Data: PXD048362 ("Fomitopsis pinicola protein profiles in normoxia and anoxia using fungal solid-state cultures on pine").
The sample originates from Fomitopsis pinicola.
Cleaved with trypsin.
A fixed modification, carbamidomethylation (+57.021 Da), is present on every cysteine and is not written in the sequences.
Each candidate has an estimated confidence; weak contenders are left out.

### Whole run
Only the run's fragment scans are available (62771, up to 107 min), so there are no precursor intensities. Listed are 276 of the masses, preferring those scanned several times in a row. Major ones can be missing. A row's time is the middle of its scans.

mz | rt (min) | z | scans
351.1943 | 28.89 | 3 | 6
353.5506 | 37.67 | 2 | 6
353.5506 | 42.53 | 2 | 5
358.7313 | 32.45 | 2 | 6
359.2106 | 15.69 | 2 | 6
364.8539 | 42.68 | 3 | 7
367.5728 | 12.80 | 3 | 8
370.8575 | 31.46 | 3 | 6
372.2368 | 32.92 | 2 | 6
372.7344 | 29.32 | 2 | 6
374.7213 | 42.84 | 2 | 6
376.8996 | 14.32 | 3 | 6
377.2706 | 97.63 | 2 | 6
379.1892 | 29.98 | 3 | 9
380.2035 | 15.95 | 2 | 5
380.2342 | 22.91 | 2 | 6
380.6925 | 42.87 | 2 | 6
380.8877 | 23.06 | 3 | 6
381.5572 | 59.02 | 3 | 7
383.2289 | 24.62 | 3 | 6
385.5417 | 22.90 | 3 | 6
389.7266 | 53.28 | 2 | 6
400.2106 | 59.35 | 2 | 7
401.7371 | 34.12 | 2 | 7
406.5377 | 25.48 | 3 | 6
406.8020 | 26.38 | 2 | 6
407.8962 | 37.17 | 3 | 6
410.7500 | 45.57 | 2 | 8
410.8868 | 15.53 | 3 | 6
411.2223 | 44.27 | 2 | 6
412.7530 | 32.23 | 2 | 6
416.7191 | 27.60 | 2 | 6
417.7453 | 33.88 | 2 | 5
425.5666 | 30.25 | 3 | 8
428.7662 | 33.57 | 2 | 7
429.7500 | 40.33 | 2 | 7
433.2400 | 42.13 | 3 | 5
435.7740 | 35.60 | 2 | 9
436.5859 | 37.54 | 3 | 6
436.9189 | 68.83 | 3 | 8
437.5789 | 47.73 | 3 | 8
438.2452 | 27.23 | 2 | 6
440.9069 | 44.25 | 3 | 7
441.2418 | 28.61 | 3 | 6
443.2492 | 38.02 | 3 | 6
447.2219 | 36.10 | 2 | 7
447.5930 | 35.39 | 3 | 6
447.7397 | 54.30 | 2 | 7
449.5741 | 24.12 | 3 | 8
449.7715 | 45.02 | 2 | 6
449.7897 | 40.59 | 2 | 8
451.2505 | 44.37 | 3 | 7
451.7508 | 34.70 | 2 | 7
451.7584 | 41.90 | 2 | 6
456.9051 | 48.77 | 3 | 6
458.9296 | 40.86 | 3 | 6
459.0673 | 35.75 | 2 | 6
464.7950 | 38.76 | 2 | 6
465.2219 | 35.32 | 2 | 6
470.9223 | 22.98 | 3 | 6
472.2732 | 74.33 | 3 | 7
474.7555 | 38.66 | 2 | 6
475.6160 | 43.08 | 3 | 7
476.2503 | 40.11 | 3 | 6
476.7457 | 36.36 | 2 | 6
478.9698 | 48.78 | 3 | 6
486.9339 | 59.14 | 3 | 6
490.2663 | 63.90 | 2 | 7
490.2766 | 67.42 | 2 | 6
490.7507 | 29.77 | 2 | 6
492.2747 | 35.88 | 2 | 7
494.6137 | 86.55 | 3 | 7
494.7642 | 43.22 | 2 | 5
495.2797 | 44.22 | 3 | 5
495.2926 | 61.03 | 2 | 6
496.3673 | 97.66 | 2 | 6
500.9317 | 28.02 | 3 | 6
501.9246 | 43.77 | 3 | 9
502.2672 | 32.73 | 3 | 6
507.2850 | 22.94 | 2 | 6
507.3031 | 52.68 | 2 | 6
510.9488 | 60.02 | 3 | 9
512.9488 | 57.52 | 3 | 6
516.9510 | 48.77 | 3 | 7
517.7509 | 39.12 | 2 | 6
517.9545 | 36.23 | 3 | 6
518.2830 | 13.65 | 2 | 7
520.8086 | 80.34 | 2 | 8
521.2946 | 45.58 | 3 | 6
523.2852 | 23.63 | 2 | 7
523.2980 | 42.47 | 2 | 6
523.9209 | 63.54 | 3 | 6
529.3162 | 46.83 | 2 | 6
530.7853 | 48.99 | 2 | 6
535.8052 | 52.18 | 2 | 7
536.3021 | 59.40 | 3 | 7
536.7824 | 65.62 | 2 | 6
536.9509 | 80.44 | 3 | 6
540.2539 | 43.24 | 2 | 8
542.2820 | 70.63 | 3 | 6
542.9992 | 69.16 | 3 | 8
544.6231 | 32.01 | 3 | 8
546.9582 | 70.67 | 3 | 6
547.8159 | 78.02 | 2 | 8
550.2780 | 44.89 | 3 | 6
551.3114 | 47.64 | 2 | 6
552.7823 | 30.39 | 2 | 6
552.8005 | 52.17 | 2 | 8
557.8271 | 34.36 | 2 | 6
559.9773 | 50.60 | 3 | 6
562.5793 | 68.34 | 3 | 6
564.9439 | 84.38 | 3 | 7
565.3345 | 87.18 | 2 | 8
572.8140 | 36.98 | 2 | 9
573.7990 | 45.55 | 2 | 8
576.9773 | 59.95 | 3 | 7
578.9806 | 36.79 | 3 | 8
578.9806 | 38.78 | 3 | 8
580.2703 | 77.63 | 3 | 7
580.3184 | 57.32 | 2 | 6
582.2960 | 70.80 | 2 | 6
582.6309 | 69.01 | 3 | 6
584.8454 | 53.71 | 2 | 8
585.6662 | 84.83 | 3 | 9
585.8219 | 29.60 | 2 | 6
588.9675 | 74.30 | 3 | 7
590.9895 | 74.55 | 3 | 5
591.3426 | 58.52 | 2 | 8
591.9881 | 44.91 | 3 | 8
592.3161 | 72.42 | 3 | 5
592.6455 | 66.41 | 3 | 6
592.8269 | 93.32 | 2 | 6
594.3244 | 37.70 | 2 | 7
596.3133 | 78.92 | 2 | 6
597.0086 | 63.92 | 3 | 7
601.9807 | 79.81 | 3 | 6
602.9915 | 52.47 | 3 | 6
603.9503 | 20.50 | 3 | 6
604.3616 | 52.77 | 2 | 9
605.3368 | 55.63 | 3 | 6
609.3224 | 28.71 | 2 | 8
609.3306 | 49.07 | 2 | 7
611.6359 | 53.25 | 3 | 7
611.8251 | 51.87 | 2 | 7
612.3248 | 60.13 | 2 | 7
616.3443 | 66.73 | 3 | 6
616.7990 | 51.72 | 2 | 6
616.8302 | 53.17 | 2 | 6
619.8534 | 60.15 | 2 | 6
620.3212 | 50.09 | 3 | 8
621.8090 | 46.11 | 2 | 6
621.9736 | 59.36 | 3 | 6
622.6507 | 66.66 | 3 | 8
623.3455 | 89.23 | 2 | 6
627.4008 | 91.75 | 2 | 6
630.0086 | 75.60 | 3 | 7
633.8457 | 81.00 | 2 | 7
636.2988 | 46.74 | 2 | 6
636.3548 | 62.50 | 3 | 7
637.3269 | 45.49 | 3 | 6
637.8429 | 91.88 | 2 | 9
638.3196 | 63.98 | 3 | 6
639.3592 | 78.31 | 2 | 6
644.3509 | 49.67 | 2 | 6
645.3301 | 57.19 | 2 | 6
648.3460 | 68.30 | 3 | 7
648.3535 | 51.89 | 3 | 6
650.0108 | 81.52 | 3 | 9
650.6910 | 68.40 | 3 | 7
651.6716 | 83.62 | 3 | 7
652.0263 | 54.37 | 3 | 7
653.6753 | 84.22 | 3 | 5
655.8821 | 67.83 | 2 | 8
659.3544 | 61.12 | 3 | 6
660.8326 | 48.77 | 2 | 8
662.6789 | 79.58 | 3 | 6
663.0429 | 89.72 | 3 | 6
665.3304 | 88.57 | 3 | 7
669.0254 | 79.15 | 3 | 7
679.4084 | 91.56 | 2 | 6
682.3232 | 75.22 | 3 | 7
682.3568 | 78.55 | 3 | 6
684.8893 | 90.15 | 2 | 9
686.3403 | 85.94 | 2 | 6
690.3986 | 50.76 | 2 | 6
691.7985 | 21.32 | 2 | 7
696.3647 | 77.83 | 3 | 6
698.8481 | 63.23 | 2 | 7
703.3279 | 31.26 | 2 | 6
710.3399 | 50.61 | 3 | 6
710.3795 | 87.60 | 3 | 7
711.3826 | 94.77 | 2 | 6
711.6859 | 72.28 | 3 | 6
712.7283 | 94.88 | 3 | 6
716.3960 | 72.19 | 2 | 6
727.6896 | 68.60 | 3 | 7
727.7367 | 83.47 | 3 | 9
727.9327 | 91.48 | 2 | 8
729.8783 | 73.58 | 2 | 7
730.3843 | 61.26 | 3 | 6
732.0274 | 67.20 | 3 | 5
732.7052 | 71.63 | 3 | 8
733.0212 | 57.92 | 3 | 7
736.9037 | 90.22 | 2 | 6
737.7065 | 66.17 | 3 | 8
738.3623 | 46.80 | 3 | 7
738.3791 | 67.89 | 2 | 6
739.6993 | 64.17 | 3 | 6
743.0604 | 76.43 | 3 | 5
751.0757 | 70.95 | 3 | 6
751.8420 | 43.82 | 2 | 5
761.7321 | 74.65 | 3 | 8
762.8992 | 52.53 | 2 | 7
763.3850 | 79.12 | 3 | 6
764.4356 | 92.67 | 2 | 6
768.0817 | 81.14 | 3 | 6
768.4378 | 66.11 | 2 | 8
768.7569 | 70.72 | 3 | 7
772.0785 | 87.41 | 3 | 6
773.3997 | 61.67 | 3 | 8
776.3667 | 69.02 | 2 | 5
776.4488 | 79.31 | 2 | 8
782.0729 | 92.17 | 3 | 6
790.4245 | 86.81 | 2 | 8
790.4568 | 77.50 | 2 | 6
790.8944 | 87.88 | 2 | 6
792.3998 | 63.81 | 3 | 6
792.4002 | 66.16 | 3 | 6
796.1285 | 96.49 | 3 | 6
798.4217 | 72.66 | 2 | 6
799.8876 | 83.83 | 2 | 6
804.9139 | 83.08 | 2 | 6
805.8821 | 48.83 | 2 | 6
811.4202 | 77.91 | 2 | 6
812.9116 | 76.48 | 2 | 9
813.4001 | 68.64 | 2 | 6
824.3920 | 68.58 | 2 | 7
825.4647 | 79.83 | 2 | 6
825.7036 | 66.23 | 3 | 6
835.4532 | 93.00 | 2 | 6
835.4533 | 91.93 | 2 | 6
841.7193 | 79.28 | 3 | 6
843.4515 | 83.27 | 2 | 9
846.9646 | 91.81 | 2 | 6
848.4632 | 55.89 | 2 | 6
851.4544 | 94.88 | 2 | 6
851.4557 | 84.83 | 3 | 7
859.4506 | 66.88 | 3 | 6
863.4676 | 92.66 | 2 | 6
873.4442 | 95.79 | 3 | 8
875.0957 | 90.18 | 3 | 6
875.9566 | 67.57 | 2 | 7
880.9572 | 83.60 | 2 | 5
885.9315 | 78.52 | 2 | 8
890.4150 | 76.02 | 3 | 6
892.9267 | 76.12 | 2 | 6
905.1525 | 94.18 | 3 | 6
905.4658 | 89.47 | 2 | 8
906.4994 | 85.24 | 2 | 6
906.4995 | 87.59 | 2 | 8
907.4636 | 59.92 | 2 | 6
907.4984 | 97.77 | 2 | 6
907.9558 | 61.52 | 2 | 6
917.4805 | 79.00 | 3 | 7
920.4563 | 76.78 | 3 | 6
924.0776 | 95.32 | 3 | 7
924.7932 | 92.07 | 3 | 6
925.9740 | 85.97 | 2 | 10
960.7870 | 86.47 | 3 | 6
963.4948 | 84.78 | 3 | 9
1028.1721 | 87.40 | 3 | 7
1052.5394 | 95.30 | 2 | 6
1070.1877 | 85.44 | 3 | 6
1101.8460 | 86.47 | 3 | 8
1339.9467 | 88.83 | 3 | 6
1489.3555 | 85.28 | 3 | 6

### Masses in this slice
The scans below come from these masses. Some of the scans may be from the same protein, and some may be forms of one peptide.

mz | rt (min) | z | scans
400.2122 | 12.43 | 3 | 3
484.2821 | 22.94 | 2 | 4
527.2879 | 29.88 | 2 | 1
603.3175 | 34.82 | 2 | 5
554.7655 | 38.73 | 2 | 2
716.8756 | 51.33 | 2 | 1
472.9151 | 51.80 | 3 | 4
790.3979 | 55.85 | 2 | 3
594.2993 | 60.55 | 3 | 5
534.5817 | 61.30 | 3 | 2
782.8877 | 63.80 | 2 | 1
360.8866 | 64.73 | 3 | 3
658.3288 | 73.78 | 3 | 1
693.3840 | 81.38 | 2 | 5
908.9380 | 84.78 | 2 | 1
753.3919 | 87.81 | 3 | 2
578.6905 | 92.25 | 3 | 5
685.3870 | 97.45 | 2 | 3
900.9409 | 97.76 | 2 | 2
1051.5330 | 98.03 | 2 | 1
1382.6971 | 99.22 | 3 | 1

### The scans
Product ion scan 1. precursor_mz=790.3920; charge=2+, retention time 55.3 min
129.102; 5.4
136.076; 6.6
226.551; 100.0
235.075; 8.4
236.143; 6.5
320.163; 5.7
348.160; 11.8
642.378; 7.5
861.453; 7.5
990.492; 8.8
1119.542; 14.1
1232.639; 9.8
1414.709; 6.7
Peaks accounted for:
y9 1119.542
b3 348.160
y10 1232.639
y8 990.492
b2 235.075
y7 861.453
y12-H2O 1414.709
immonium Y 136.076
a3 320.163
Potential peptides:
1) M(ox)SLIEEGYPQQIR (confidence 0.90)

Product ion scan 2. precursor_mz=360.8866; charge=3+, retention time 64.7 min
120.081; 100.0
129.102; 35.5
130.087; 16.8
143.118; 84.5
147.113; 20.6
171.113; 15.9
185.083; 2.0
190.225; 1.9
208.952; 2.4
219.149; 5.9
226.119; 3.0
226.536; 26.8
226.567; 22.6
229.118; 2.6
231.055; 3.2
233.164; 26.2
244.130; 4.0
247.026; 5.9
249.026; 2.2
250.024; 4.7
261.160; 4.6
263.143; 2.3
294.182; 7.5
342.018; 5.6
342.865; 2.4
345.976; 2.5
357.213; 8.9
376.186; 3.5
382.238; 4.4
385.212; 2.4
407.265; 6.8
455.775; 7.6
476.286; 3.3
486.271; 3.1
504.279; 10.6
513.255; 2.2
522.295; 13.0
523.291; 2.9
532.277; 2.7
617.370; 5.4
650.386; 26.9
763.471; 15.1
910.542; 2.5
Peaks accounted for:
immonium F 120.081
a2 143.118
y1-H2O 129.102
y5 650.386
int(FL-CO) 233.164
y1 147.113
y1-NH3 130.087
b2 171.113
y6 763.471
y4 522.295
y4-H2O 504.279
int(LKD) 357.213
y7++ 455.775
y2 294.182
y3 407.265
int(FL) 261.160
y6++ 382.238
int(KD) 244.130
int(DLF) 376.186
int(DL) 229.118
y7 910.542
Potential peptides:
1) AVFLKDLFK (confidence 0.99)

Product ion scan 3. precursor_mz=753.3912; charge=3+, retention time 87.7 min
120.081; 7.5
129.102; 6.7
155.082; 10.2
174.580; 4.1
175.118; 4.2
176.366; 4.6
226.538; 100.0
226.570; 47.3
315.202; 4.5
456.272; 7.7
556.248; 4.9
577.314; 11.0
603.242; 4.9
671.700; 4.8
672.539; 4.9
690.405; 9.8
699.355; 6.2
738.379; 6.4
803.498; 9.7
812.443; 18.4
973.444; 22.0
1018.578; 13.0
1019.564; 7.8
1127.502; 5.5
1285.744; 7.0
Peaks accounted for:
b7 973.444
y9 1018.578
y5 577.314
y6 690.405
y7 803.498
b3 456.272
y12 1285.744
y1-H2O 129.102
b5 699.355
b9 1127.502
Potential peptides:
1) RWLDQCNPGLSQLISETLK (confidence 0.90)

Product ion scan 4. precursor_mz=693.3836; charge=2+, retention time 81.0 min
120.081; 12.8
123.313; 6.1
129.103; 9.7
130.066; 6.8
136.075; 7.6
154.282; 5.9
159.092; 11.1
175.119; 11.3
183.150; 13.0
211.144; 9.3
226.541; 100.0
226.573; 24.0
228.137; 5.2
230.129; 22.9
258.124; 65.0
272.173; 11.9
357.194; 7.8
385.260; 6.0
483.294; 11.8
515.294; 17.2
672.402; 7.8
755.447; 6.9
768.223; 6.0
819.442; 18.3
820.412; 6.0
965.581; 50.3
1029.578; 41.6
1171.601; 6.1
Peaks accounted for:
b2 258.124
y9-CH4SO 965.581
y9 1029.578
a2 230.129
y7 819.442
y9++ 515.294
int(PL-CO) 183.150
y2 272.173
y9-CH4SO++ 483.294
y1 175.119
immonium W 159.092
int(PL) 211.144
b3 357.194
y6 672.402
y7-CH4SO 755.447
y3 385.260
Potential peptides:
1) WAVPLM(ox)SSLLPR (confidence 0.99)

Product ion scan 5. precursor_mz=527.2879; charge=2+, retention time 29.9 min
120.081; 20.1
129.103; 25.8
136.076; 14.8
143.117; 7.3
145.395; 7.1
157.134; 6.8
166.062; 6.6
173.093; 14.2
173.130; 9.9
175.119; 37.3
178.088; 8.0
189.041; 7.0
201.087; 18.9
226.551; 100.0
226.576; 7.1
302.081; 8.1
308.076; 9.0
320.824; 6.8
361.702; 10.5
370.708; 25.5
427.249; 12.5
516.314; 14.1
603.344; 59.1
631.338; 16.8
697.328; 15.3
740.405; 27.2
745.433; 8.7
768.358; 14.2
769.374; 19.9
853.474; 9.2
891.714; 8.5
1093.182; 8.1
Peaks accounted for:
y5 603.344
y1 175.119
y6 740.405
y6++ 370.708
b2 201.087
a2 173.093
y4 516.314
y7++ 427.249
y6-H2O++ 361.702
Potential peptides:
1) AELHSELVR (confidence 0.99)

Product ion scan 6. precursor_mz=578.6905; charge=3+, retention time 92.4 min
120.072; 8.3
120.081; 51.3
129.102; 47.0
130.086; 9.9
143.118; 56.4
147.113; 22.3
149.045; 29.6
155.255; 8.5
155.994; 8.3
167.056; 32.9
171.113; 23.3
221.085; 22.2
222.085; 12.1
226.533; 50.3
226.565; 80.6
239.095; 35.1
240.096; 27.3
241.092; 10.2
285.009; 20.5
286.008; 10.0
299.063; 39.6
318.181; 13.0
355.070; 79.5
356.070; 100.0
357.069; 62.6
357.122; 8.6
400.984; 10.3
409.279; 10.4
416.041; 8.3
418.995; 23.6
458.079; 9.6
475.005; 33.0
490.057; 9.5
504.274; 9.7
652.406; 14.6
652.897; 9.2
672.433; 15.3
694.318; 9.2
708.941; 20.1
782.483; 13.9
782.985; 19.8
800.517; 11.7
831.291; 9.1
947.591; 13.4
Relative to scan 2, this peptide measures about 653.41 Da heavier. Recurring here: scan 2's b2 and y1. Shifted by that mass, divided by the ion's charge: scan 2's y2 to 947.591 (y8 here), y6++ to 708.941 (y12++ here), y7++ to 782.483 (y13++ here).
Peaks accounted for:
a2 143.118
immonium F 120.081
y1-H2O 129.102
b2 171.113
y1 147.113
y12++ 708.941
y13++ iso1 782.985
y6 672.433
y11++ 652.406
y13++ 782.483
y8 947.591
b3 318.181
y7 800.517
y1-NH3 130.086
b11++ 652.897
Potential peptides:
1) AVFLKDLFKLEGLLK (confidence 0.99)

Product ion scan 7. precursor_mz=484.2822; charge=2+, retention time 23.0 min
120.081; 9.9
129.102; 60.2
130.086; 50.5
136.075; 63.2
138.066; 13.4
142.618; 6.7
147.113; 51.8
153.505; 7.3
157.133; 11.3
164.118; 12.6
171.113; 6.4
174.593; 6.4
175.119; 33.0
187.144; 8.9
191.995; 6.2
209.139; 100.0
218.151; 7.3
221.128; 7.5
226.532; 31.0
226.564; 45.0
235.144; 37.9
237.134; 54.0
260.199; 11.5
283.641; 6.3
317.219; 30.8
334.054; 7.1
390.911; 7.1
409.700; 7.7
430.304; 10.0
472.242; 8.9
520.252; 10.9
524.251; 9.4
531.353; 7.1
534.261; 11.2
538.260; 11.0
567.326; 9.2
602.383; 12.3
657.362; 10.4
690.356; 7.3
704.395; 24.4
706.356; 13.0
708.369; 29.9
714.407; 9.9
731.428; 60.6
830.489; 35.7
Peaks accounted for:
a2 209.139
y7 731.428
y1-H2O 129.102
b2 237.134
y1 147.113
y1-NH3 130.086
y8 830.489
y3 317.219
b7 708.369
y6 602.383
y2 260.199
b5 538.260
b5-H2O 520.252
y4 430.304
y7-NH3 714.407
b7-H2O 690.356
y5 531.353
int(LG) 171.113
Potential peptides:
1) HVEATLGLK (confidence 0.99)

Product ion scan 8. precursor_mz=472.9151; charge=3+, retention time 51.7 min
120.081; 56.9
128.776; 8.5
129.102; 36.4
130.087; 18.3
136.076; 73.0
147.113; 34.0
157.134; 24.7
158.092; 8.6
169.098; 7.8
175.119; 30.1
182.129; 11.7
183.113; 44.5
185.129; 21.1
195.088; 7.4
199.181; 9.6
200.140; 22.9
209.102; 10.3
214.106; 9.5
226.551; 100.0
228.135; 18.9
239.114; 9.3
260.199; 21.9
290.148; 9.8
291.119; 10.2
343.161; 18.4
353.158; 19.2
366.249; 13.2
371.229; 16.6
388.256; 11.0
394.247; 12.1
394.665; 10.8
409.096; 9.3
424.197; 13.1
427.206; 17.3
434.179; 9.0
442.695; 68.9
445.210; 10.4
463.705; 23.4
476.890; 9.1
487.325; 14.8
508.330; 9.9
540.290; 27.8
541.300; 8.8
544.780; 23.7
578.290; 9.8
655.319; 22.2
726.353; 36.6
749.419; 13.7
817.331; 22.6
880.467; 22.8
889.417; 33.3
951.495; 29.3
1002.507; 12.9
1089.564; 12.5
Peaks accounted for:
immonium F 120.081
y1-H2O 129.102
y1 147.113
y8 951.495
y9++ 544.780
a2 200.140
y7 880.467
y2 260.199
int(NTH) 353.158
b2 228.135
int(DVQ) 343.161
y1-NH3 130.087
y3-NH3 371.229
y4 487.325
y6 749.419
int(NTHA) 424.197
y3 388.256
Potential peptides:
1) INTHAMFDVQIK (confidence 0.99)
Looks chimeric with: QVALLYADLHDR, 3+, precursor 471.92. Ions: y1 175.119, y2 290.148, y3 427.206, y4 540.290, y5 655.319, y6 726.353, y7 889.417, y8 1002.507

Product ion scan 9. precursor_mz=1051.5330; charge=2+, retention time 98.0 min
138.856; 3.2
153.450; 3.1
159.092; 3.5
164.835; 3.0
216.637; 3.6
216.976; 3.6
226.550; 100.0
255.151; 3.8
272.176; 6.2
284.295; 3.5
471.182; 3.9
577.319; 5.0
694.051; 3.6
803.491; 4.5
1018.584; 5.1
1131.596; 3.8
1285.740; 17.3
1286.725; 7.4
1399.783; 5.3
Relative to scan 3, the neutral mass is about 156.10 Da lighter. The peaks in common include that scan's y5, y7, y9 and y12.
Peaks accounted for:
y12 1285.740
a2 272.176
y13 1399.783
y9 1018.584
y5 577.319
y7 803.491
immonium W 159.092
Potential peptides:
1) WLDQCNPGLSQLISETLK (confidence 0.90)

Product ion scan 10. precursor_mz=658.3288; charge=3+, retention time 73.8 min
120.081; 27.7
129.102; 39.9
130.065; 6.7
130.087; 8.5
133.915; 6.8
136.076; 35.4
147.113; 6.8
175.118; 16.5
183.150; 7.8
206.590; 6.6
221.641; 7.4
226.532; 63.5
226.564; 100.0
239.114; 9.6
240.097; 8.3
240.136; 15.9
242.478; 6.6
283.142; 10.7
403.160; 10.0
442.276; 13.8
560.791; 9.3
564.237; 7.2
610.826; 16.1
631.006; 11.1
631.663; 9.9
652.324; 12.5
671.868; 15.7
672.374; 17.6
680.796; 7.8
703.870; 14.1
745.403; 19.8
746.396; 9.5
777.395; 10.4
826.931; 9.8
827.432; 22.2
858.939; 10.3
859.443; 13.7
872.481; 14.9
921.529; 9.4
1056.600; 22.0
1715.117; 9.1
Peaks accounted for:
immonium Y 136.076
immonium F 120.081
y12-CH4SO++ iso1 672.374
y1 175.118
y11++ 610.826
y12-CH4SO++ 671.868
y7-H2O 872.481
y12++ 703.870
y14++ iso1 859.443
prec-H2O+++ 652.324
y6 777.395
y14++ 858.939
b3-NH3 403.160
y14-CH4SO++ 826.931
b2-H2O 239.114
b2-NH3 240.097
Potential peptides:
1) QQYFWTAASLADIM(ox)RR (confidence 0.90)

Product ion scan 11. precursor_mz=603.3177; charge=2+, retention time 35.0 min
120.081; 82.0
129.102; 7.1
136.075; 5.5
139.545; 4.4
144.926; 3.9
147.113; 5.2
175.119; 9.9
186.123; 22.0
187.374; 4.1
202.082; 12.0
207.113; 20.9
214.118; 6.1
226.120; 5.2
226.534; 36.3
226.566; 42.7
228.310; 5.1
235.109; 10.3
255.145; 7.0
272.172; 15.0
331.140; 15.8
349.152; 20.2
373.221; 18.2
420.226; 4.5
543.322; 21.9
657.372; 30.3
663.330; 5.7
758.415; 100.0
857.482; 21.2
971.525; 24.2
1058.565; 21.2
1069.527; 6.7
Peaks accounted for:
y7 758.415
immonium F 120.081
y6 657.372
y9 971.525
int(NV-CO) 186.123
y5 543.322
y8 857.482
y10 1058.565
a2 207.113
b3 349.152
y3 373.221
b3-H2O 331.140
y2 272.172
int(SN) 202.082
b2 235.109
y1 175.119
y2-NH3 255.145
int(NV) 214.118
Potential peptides:
1) FSNVTNGITPR (confidence 0.99)

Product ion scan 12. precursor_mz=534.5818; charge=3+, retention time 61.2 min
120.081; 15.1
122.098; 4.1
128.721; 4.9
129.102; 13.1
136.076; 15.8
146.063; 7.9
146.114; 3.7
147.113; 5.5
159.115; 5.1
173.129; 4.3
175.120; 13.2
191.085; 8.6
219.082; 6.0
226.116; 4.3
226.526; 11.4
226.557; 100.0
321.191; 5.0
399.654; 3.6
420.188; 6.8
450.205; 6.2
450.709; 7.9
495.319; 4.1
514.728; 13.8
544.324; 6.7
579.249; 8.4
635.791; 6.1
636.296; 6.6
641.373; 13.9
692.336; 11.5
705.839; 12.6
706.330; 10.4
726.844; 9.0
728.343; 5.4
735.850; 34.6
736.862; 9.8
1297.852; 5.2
Peaks accounted for:
y12++ 735.850
immonium Y 136.076
y5 641.373
y8++ 514.728
y1 175.120
y11++ 692.336
y12-H2O++ 726.844
a2 191.085
y9++ 579.249
y4 544.324
y10++ iso1 636.296
y10++ 635.791
b2 219.082
y5++ 321.191
Potential peptides:
1) MSLIEEGYPQQIR and a calcium ion in place of two protons (+37.947 Da), position not fixed by the fragments (confidence 0.90)

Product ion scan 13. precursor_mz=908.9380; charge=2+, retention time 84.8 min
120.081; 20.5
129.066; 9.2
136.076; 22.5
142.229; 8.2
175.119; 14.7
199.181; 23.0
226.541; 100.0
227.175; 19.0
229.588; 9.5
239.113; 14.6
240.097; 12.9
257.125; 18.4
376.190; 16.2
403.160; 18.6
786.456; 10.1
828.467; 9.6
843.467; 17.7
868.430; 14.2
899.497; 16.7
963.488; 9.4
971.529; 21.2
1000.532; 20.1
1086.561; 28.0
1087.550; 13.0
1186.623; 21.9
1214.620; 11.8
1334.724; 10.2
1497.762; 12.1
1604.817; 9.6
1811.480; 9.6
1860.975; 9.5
Peaks accounted for:
immonium Y 136.076
y11-CH4SO 1186.623
immonium F 120.081
b3-NH3 403.160
b2 257.125
y9-CH4SO 899.497
y1 175.119
b2-H2O 239.113
b2-NH3 240.097
y9 963.488
Potential peptides:
1) QQYFWTAASLADIM(ox)R (confidence 0.60)
Looks chimeric with: LIFDLQDQGGEQLALR, 2+, precursor 908.48. Ions: b2 227.175, y8 843.467, y9 971.529, y10 1086.561, y11 1214.620

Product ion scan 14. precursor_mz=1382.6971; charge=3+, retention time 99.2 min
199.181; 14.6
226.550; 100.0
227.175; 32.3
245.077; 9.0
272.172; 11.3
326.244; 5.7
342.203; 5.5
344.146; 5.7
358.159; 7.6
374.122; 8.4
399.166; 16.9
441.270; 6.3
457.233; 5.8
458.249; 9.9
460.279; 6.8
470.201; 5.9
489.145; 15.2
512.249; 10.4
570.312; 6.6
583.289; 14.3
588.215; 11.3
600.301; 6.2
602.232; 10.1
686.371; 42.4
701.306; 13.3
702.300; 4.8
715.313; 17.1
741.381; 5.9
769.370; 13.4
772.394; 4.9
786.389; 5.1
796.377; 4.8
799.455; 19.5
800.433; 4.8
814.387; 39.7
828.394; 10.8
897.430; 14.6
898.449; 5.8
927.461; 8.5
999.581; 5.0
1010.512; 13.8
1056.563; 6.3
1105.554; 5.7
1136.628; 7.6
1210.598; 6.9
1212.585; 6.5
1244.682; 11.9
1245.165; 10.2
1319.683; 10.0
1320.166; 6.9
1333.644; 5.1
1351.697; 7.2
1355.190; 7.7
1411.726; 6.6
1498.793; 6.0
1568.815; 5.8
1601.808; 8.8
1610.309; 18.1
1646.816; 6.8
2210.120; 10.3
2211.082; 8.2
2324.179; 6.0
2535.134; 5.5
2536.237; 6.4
Peaks accounted for:
y6 686.371
b7 814.387
b2 227.175
y7 799.455
y27++ 1610.309
int(PWD) 399.166
int(DEED) 489.145
a2 199.181
int(PWDLA) 583.289
int(PWDLAW) 769.370
int(DIPW) 512.249
y19 2210.120
y27-NH3++ 1601.808
b8 927.461
int(DEE) 374.122
y10 1136.628
int(EDI) 358.159
b10 1210.598
y4 460.279
b5 570.312
b4 441.270
y13 1498.793
y13-NH3++ 741.381
y19++ 1105.554
b3 326.244
int(VDE) 344.146
a7 786.389
y9 999.581
b7-H2O 796.377
Potential peptides:
1) ILVDEEDIPWDLAWQITTNTFFFTNHTVLPEALEK (confidence 0.90)

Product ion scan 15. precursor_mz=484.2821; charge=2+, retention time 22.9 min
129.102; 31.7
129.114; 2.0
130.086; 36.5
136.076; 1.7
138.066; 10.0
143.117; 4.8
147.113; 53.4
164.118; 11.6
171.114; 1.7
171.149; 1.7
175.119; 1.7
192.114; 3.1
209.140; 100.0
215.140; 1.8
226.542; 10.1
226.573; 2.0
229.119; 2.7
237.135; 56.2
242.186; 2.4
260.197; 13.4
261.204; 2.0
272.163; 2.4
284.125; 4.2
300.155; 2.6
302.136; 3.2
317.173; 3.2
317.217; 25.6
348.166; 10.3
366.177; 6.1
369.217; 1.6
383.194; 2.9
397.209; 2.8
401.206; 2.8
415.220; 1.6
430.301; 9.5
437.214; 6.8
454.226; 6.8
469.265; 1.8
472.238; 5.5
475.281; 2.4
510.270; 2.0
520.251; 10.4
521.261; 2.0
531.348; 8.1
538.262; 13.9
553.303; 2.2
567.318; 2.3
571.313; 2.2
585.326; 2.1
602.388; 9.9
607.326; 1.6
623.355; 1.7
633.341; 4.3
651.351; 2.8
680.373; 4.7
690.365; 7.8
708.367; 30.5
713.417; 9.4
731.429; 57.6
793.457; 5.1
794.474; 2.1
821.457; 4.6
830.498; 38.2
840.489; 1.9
Same precursor as scan 7 and at about the same time. The peaks in common include scan 7's y1, y2, y3, y4, y5, y6, y7 and y8.
Peaks accounted for:
a2 209.140
y7 731.429
b2 237.135
y1 147.113
y8 830.498
y1-NH3 130.086
y1-H2O 129.102
b7 708.367
y3 317.217
b5 538.262
y2 260.197
b5-H2O 520.251
b3-H2O 348.166
y6 602.388
y4 430.301
y7-H2O 713.417
y5 531.348
b4 437.214
b3 366.177
a8 793.457
int(LG-CO) 143.117
a7 680.373
b8 821.457
b6-H2O 633.341
int(EAT-H2O) 284.125
int(EAT) 302.136
b6-H2O++ 317.173
b6 651.351
int(VEAT) 401.206
int(VE) 229.119
int(VEA) 300.155
prec-H2O++ 475.281
y2-H2O 242.186
a5 510.270
int(TL) 215.140
int(LG) 171.114
a6 623.355
int(EATL) 415.220
Potential peptides:
1) HVEATLGLK (confidence 0.99)

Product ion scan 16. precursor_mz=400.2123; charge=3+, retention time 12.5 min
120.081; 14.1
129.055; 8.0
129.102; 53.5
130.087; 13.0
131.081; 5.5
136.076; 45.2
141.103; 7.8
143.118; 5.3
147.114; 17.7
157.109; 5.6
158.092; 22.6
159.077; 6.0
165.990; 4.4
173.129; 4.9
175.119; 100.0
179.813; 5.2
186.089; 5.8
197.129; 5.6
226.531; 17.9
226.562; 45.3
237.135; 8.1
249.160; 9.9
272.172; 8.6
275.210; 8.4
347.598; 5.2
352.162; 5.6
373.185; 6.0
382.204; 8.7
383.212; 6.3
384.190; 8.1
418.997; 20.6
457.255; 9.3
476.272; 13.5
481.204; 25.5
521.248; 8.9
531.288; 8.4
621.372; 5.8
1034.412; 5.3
Peaks accounted for:
y1-H2O 129.102
b4 481.204
y1 147.114
immonium F 120.081
y1-NH3 130.087
y9++ 531.288
y2 275.210
b2 237.135
y5 621.372
b3 352.162
Potential peptides:
1) HVDEPAFQKK (confidence 0.99)

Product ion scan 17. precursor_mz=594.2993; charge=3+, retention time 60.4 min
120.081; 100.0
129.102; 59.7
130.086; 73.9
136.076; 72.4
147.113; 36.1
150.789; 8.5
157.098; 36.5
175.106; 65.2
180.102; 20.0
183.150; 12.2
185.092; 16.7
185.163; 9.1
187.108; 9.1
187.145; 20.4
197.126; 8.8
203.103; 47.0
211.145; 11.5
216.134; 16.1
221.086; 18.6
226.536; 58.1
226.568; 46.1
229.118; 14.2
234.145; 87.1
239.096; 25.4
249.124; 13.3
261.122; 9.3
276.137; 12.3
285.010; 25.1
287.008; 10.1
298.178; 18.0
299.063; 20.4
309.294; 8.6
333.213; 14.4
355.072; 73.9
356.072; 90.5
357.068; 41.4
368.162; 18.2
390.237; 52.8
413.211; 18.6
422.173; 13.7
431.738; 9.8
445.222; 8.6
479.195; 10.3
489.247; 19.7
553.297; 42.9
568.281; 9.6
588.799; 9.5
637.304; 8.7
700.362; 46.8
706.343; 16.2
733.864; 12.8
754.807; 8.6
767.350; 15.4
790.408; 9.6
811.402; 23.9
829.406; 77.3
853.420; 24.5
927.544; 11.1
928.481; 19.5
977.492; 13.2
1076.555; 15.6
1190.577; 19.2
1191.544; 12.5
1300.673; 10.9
Peaks accounted for:
immonium F 120.081
y2 234.145
y7 829.406
y1-NH3 130.086
immonium Y 136.076
a2 175.106
y1-H2O 129.102
y4 390.237
b2 203.103
y6 700.362
y5 553.297
int(GV) 157.098
y1 147.113
b7 853.420
y7-H2O 811.402
y8 928.481
y10 1190.577
int(FYG) 368.162
b3-H2O 298.178
b2-H2O 185.092
b6 706.343
y2-H2O 216.134
y3 333.213
int(VE) 229.118
int(M(ox)K) 276.137
y11-H2O 1300.673
y4-NH3++ 187.108
Potential peptides:
1) TTIM(ox)KDFVEFYGVSK (confidence 0.99)

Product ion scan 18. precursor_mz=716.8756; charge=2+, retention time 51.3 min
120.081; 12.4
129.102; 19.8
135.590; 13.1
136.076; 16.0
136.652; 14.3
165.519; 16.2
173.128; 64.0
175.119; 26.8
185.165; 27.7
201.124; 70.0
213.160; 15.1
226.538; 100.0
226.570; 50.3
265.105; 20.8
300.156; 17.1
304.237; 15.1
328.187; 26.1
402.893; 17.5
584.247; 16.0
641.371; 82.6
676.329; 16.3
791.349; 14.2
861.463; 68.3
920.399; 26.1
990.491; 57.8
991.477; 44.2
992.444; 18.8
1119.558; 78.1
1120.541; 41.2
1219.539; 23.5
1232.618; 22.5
Against scan 1, the neutral mass is about 147.03 Da lighter. The peaks in common include scan 1's y7, y8, y9 and y10. Moved by the same mass: scan 1's b3 to 201.124 (b2 here).
Peaks accounted for:
y5 641.371
y9 1119.558
b2 201.124
y7 861.463
a2 173.128
y8 990.491
y1 175.119
y10 1232.618
immonium Y 136.076
Potential peptides:
1) SLIEEGYPQQIR (confidence 0.99)

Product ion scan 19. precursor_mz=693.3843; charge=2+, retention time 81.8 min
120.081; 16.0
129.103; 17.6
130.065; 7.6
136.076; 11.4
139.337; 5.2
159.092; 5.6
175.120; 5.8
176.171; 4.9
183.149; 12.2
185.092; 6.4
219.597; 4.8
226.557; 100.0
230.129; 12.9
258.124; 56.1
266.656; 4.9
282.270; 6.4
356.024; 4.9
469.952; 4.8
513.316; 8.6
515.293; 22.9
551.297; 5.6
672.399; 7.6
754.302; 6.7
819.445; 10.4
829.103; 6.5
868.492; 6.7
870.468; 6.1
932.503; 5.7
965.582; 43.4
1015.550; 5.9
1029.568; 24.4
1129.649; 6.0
The same precursor as scan 4. Recurring here: that scan's b2, y1, y6, y7, y9 and y9++.
Peaks accounted for:
b2 258.124
y9-CH4SO 965.582
y9 1029.568
y9++ 515.293
a2 230.129
y7 819.445
y6 672.399
y1 175.120
immonium W 159.092
Potential peptides:
1) WAVPLM(ox)SSLLPR (confidence 0.90)

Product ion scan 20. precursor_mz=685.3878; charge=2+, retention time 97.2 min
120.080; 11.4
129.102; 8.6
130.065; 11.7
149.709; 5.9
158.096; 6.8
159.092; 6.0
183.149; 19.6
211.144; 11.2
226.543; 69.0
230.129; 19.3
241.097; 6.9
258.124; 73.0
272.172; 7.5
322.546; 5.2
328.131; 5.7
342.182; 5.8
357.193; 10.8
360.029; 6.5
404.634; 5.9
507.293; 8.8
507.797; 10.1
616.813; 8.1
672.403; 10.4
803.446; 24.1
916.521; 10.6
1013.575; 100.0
Compared with scan 4, the neutral mass is about 15.99 Da lighter. Shared peaks include scan 4's b2, b3, y2 and y6. Shifted by that mass, divided by the ion's charge: scan 4's y7 to 803.446, y9 to 1013.575, y9++ to 507.293.
Peaks accounted for:
y9 1013.575
b2 258.124
y7 803.446
int(PL-CO) 183.149
a2 230.129
int(PL) 211.144
b3 357.193
y8 916.521
y6 672.403
y9++ iso1 507.797
y9++ 507.293
y2 272.172
immonium W 159.092
int(PLM) 342.182
Potential peptides:
1) WAVPLMSSLLPR (confidence 0.99)

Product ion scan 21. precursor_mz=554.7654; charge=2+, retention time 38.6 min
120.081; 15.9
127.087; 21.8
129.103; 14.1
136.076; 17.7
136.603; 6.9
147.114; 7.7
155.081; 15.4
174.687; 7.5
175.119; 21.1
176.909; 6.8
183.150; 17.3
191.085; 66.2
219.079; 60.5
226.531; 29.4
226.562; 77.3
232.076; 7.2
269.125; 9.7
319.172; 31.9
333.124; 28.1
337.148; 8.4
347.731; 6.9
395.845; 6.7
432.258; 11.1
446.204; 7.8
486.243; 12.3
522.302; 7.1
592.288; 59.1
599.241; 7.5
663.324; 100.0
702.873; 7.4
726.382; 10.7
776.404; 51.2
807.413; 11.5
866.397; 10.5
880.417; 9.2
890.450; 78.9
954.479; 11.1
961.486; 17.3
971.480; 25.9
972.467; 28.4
Peaks accounted for:
y6 663.324
y8 890.450
a2 191.085
b2 219.079
y5 592.288
y7 776.404
y3 319.172
b3 333.124
y1 175.119
y9 961.486
b2-CH4SO 155.081
y4 432.258
b3-CH4SO 269.125
b4 446.204
int(AC) 232.076
Potential peptides:
1) M(ox)ANLACIGSR (confidence 0.99)

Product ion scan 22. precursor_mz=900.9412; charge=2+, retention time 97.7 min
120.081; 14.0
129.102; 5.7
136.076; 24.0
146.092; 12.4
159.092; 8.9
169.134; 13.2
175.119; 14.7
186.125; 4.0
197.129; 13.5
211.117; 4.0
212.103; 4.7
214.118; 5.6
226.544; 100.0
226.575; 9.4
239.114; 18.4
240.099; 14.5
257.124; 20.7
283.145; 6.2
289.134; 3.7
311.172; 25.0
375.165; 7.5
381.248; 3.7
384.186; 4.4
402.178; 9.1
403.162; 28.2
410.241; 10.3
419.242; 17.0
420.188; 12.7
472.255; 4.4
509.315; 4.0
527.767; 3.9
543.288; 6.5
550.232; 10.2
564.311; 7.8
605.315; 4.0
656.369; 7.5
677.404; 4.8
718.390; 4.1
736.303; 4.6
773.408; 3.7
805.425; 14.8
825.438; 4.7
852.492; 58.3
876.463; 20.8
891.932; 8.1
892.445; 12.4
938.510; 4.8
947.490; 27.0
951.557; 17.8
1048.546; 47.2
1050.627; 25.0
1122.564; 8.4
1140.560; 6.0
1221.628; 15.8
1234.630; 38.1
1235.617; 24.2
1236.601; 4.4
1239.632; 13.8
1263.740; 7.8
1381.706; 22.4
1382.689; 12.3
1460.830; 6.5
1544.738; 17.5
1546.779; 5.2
Peaks accounted for:
y10 1048.546
y11 1234.630
b3-NH3 403.162
y9 947.490
immonium Y 136.076
y12 1381.706
y8 876.463
b2 257.124
b2-H2O 239.114
y13 1544.738
y3 419.242
y7 805.425
y1 175.119
b2-NH3 240.099
immonium F 120.081
b3 420.188
b4-NH3 550.232
b3-H2O 402.178
immonium W 159.092
prec-H2O++ 891.932
b5-NH3 736.303
y6 718.390
y5 605.315
y2-NH3 289.134
Potential peptides:
1) QQYFWTAASLADIMR (confidence 0.99)

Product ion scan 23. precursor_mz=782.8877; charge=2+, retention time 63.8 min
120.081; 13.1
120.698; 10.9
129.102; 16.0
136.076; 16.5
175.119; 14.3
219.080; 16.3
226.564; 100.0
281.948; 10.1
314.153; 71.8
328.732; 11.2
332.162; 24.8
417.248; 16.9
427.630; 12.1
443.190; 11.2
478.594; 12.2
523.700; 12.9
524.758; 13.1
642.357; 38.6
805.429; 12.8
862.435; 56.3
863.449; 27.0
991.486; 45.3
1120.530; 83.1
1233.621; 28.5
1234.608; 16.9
Peaks accounted for:
y9 1120.530
b3-H2O 314.153
y7 862.435
y8 991.486
y5 642.357
y10 1233.621
b3 332.162
y3 417.248
immonium Y 136.076
b2 219.080
y1 175.119
y6 805.429
Potential peptides:
1) MSLIEEGYPQQ(deam)IR (confidence 0.75)
2) MSLIEEGYPQ(deam)QIR (confidence 0.25)
The peaks do not settle the modification site.

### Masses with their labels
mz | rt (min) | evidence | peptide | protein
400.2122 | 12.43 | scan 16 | HVDEPAFQKK | Alpha-1,4 glucan phosphorylase (S8FLU7)
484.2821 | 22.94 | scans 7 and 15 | HVEATLGLK | Alpha-1,4 glucan phosphorylase (S8FLU7)
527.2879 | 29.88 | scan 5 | AELHSELVR | Alpha-1,4 glucan phosphorylase (S8FLU7)
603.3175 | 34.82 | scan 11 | FSNVTNGITPR | Alpha-1,4 glucan phosphorylase (S8FLU7)
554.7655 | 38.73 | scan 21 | M(ox)ANLACIGSR | Alpha-1,4 glucan phosphorylase (S8FLU7)
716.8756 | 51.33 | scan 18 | SLIEEGYPQQIR | Alpha-1,4 glucan phosphorylase (S8FLU7)
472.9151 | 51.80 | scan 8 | INTHAMFDVQIK | Alpha-1,4 glucan phosphorylase (S8FLU7)
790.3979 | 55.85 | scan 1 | M(ox)SLIEEGYPQQIR | Alpha-1,4 glucan phosphorylase (S8FLU7)
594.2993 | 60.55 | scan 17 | TTIM(ox)KDFVEFYGVSK | Alpha-1,4 glucan phosphorylase (S8FLU7)
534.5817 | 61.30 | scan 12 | MSLIEEGYPQQIR with a calcium ion in place of two protons (+37.947 Da); the site is not settled | Alpha-1,4 glucan phosphorylase (S8FLU7)
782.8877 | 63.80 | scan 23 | MSLIEEGYPQQ(deam)IR (site uncertain) | Alpha-1,4 glucan phosphorylase (S8FLU7)
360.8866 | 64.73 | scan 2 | AVFLKDLFK | Alpha-1,4 glucan phosphorylase (S8FLU7)
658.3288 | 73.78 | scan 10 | QQYFWTAASLADIM(ox)RR | Alpha-1,4 glucan phosphorylase (S8FLU7)
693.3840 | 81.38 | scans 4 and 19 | WAVPLM(ox)SSLLPR | Alpha-1,4 glucan phosphorylase (S8FLU7)
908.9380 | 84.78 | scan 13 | QQYFWTAASLADIM(ox)R (uncertain) | Alpha-1,4 glucan phosphorylase (S8FLU7), if the peptide is right
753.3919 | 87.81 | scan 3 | RWLDQCNPGLSQLISETLK | Alpha-1,4 glucan phosphorylase (S8FLU7)
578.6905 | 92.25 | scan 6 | AVFLKDLFKLEGLLK | Alpha-1,4 glucan phosphorylase (S8FLU7)
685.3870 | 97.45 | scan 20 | WAVPLMSSLLPR | Alpha-1,4 glucan phosphorylase (S8FLU7)
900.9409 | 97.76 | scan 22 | QQYFWTAASLADIMR | Alpha-1,4 glucan phosphorylase (S8FLU7)
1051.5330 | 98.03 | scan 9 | WLDQCNPGLSQLISETLK | Alpha-1,4 glucan phosphorylase (S8FLU7)
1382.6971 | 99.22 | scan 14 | ILVDEEDIPWDLAWQITTNTFFFTNHTVLPEALEK | Alpha-1,4 glucan phosphorylase (S8FLU7)

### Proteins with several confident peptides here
- Scans 1, 2, 3, 4, 5, 6, 7, 8, 9, 10, 11, 12, 14, 15, 16, 17, 18, 19, 20, 21, 22 and 23: 17 peptides of Alpha-1,4 glucan phosphorylase (FOMPIDRAFT_1124792, S8FLU7, Fomitopsis schrenkii). These scans cover residues 330-345, 379-425, 459-481, 487-540, 544-568 and 583-603 of its 870 residues. Scan 13 may belong here too.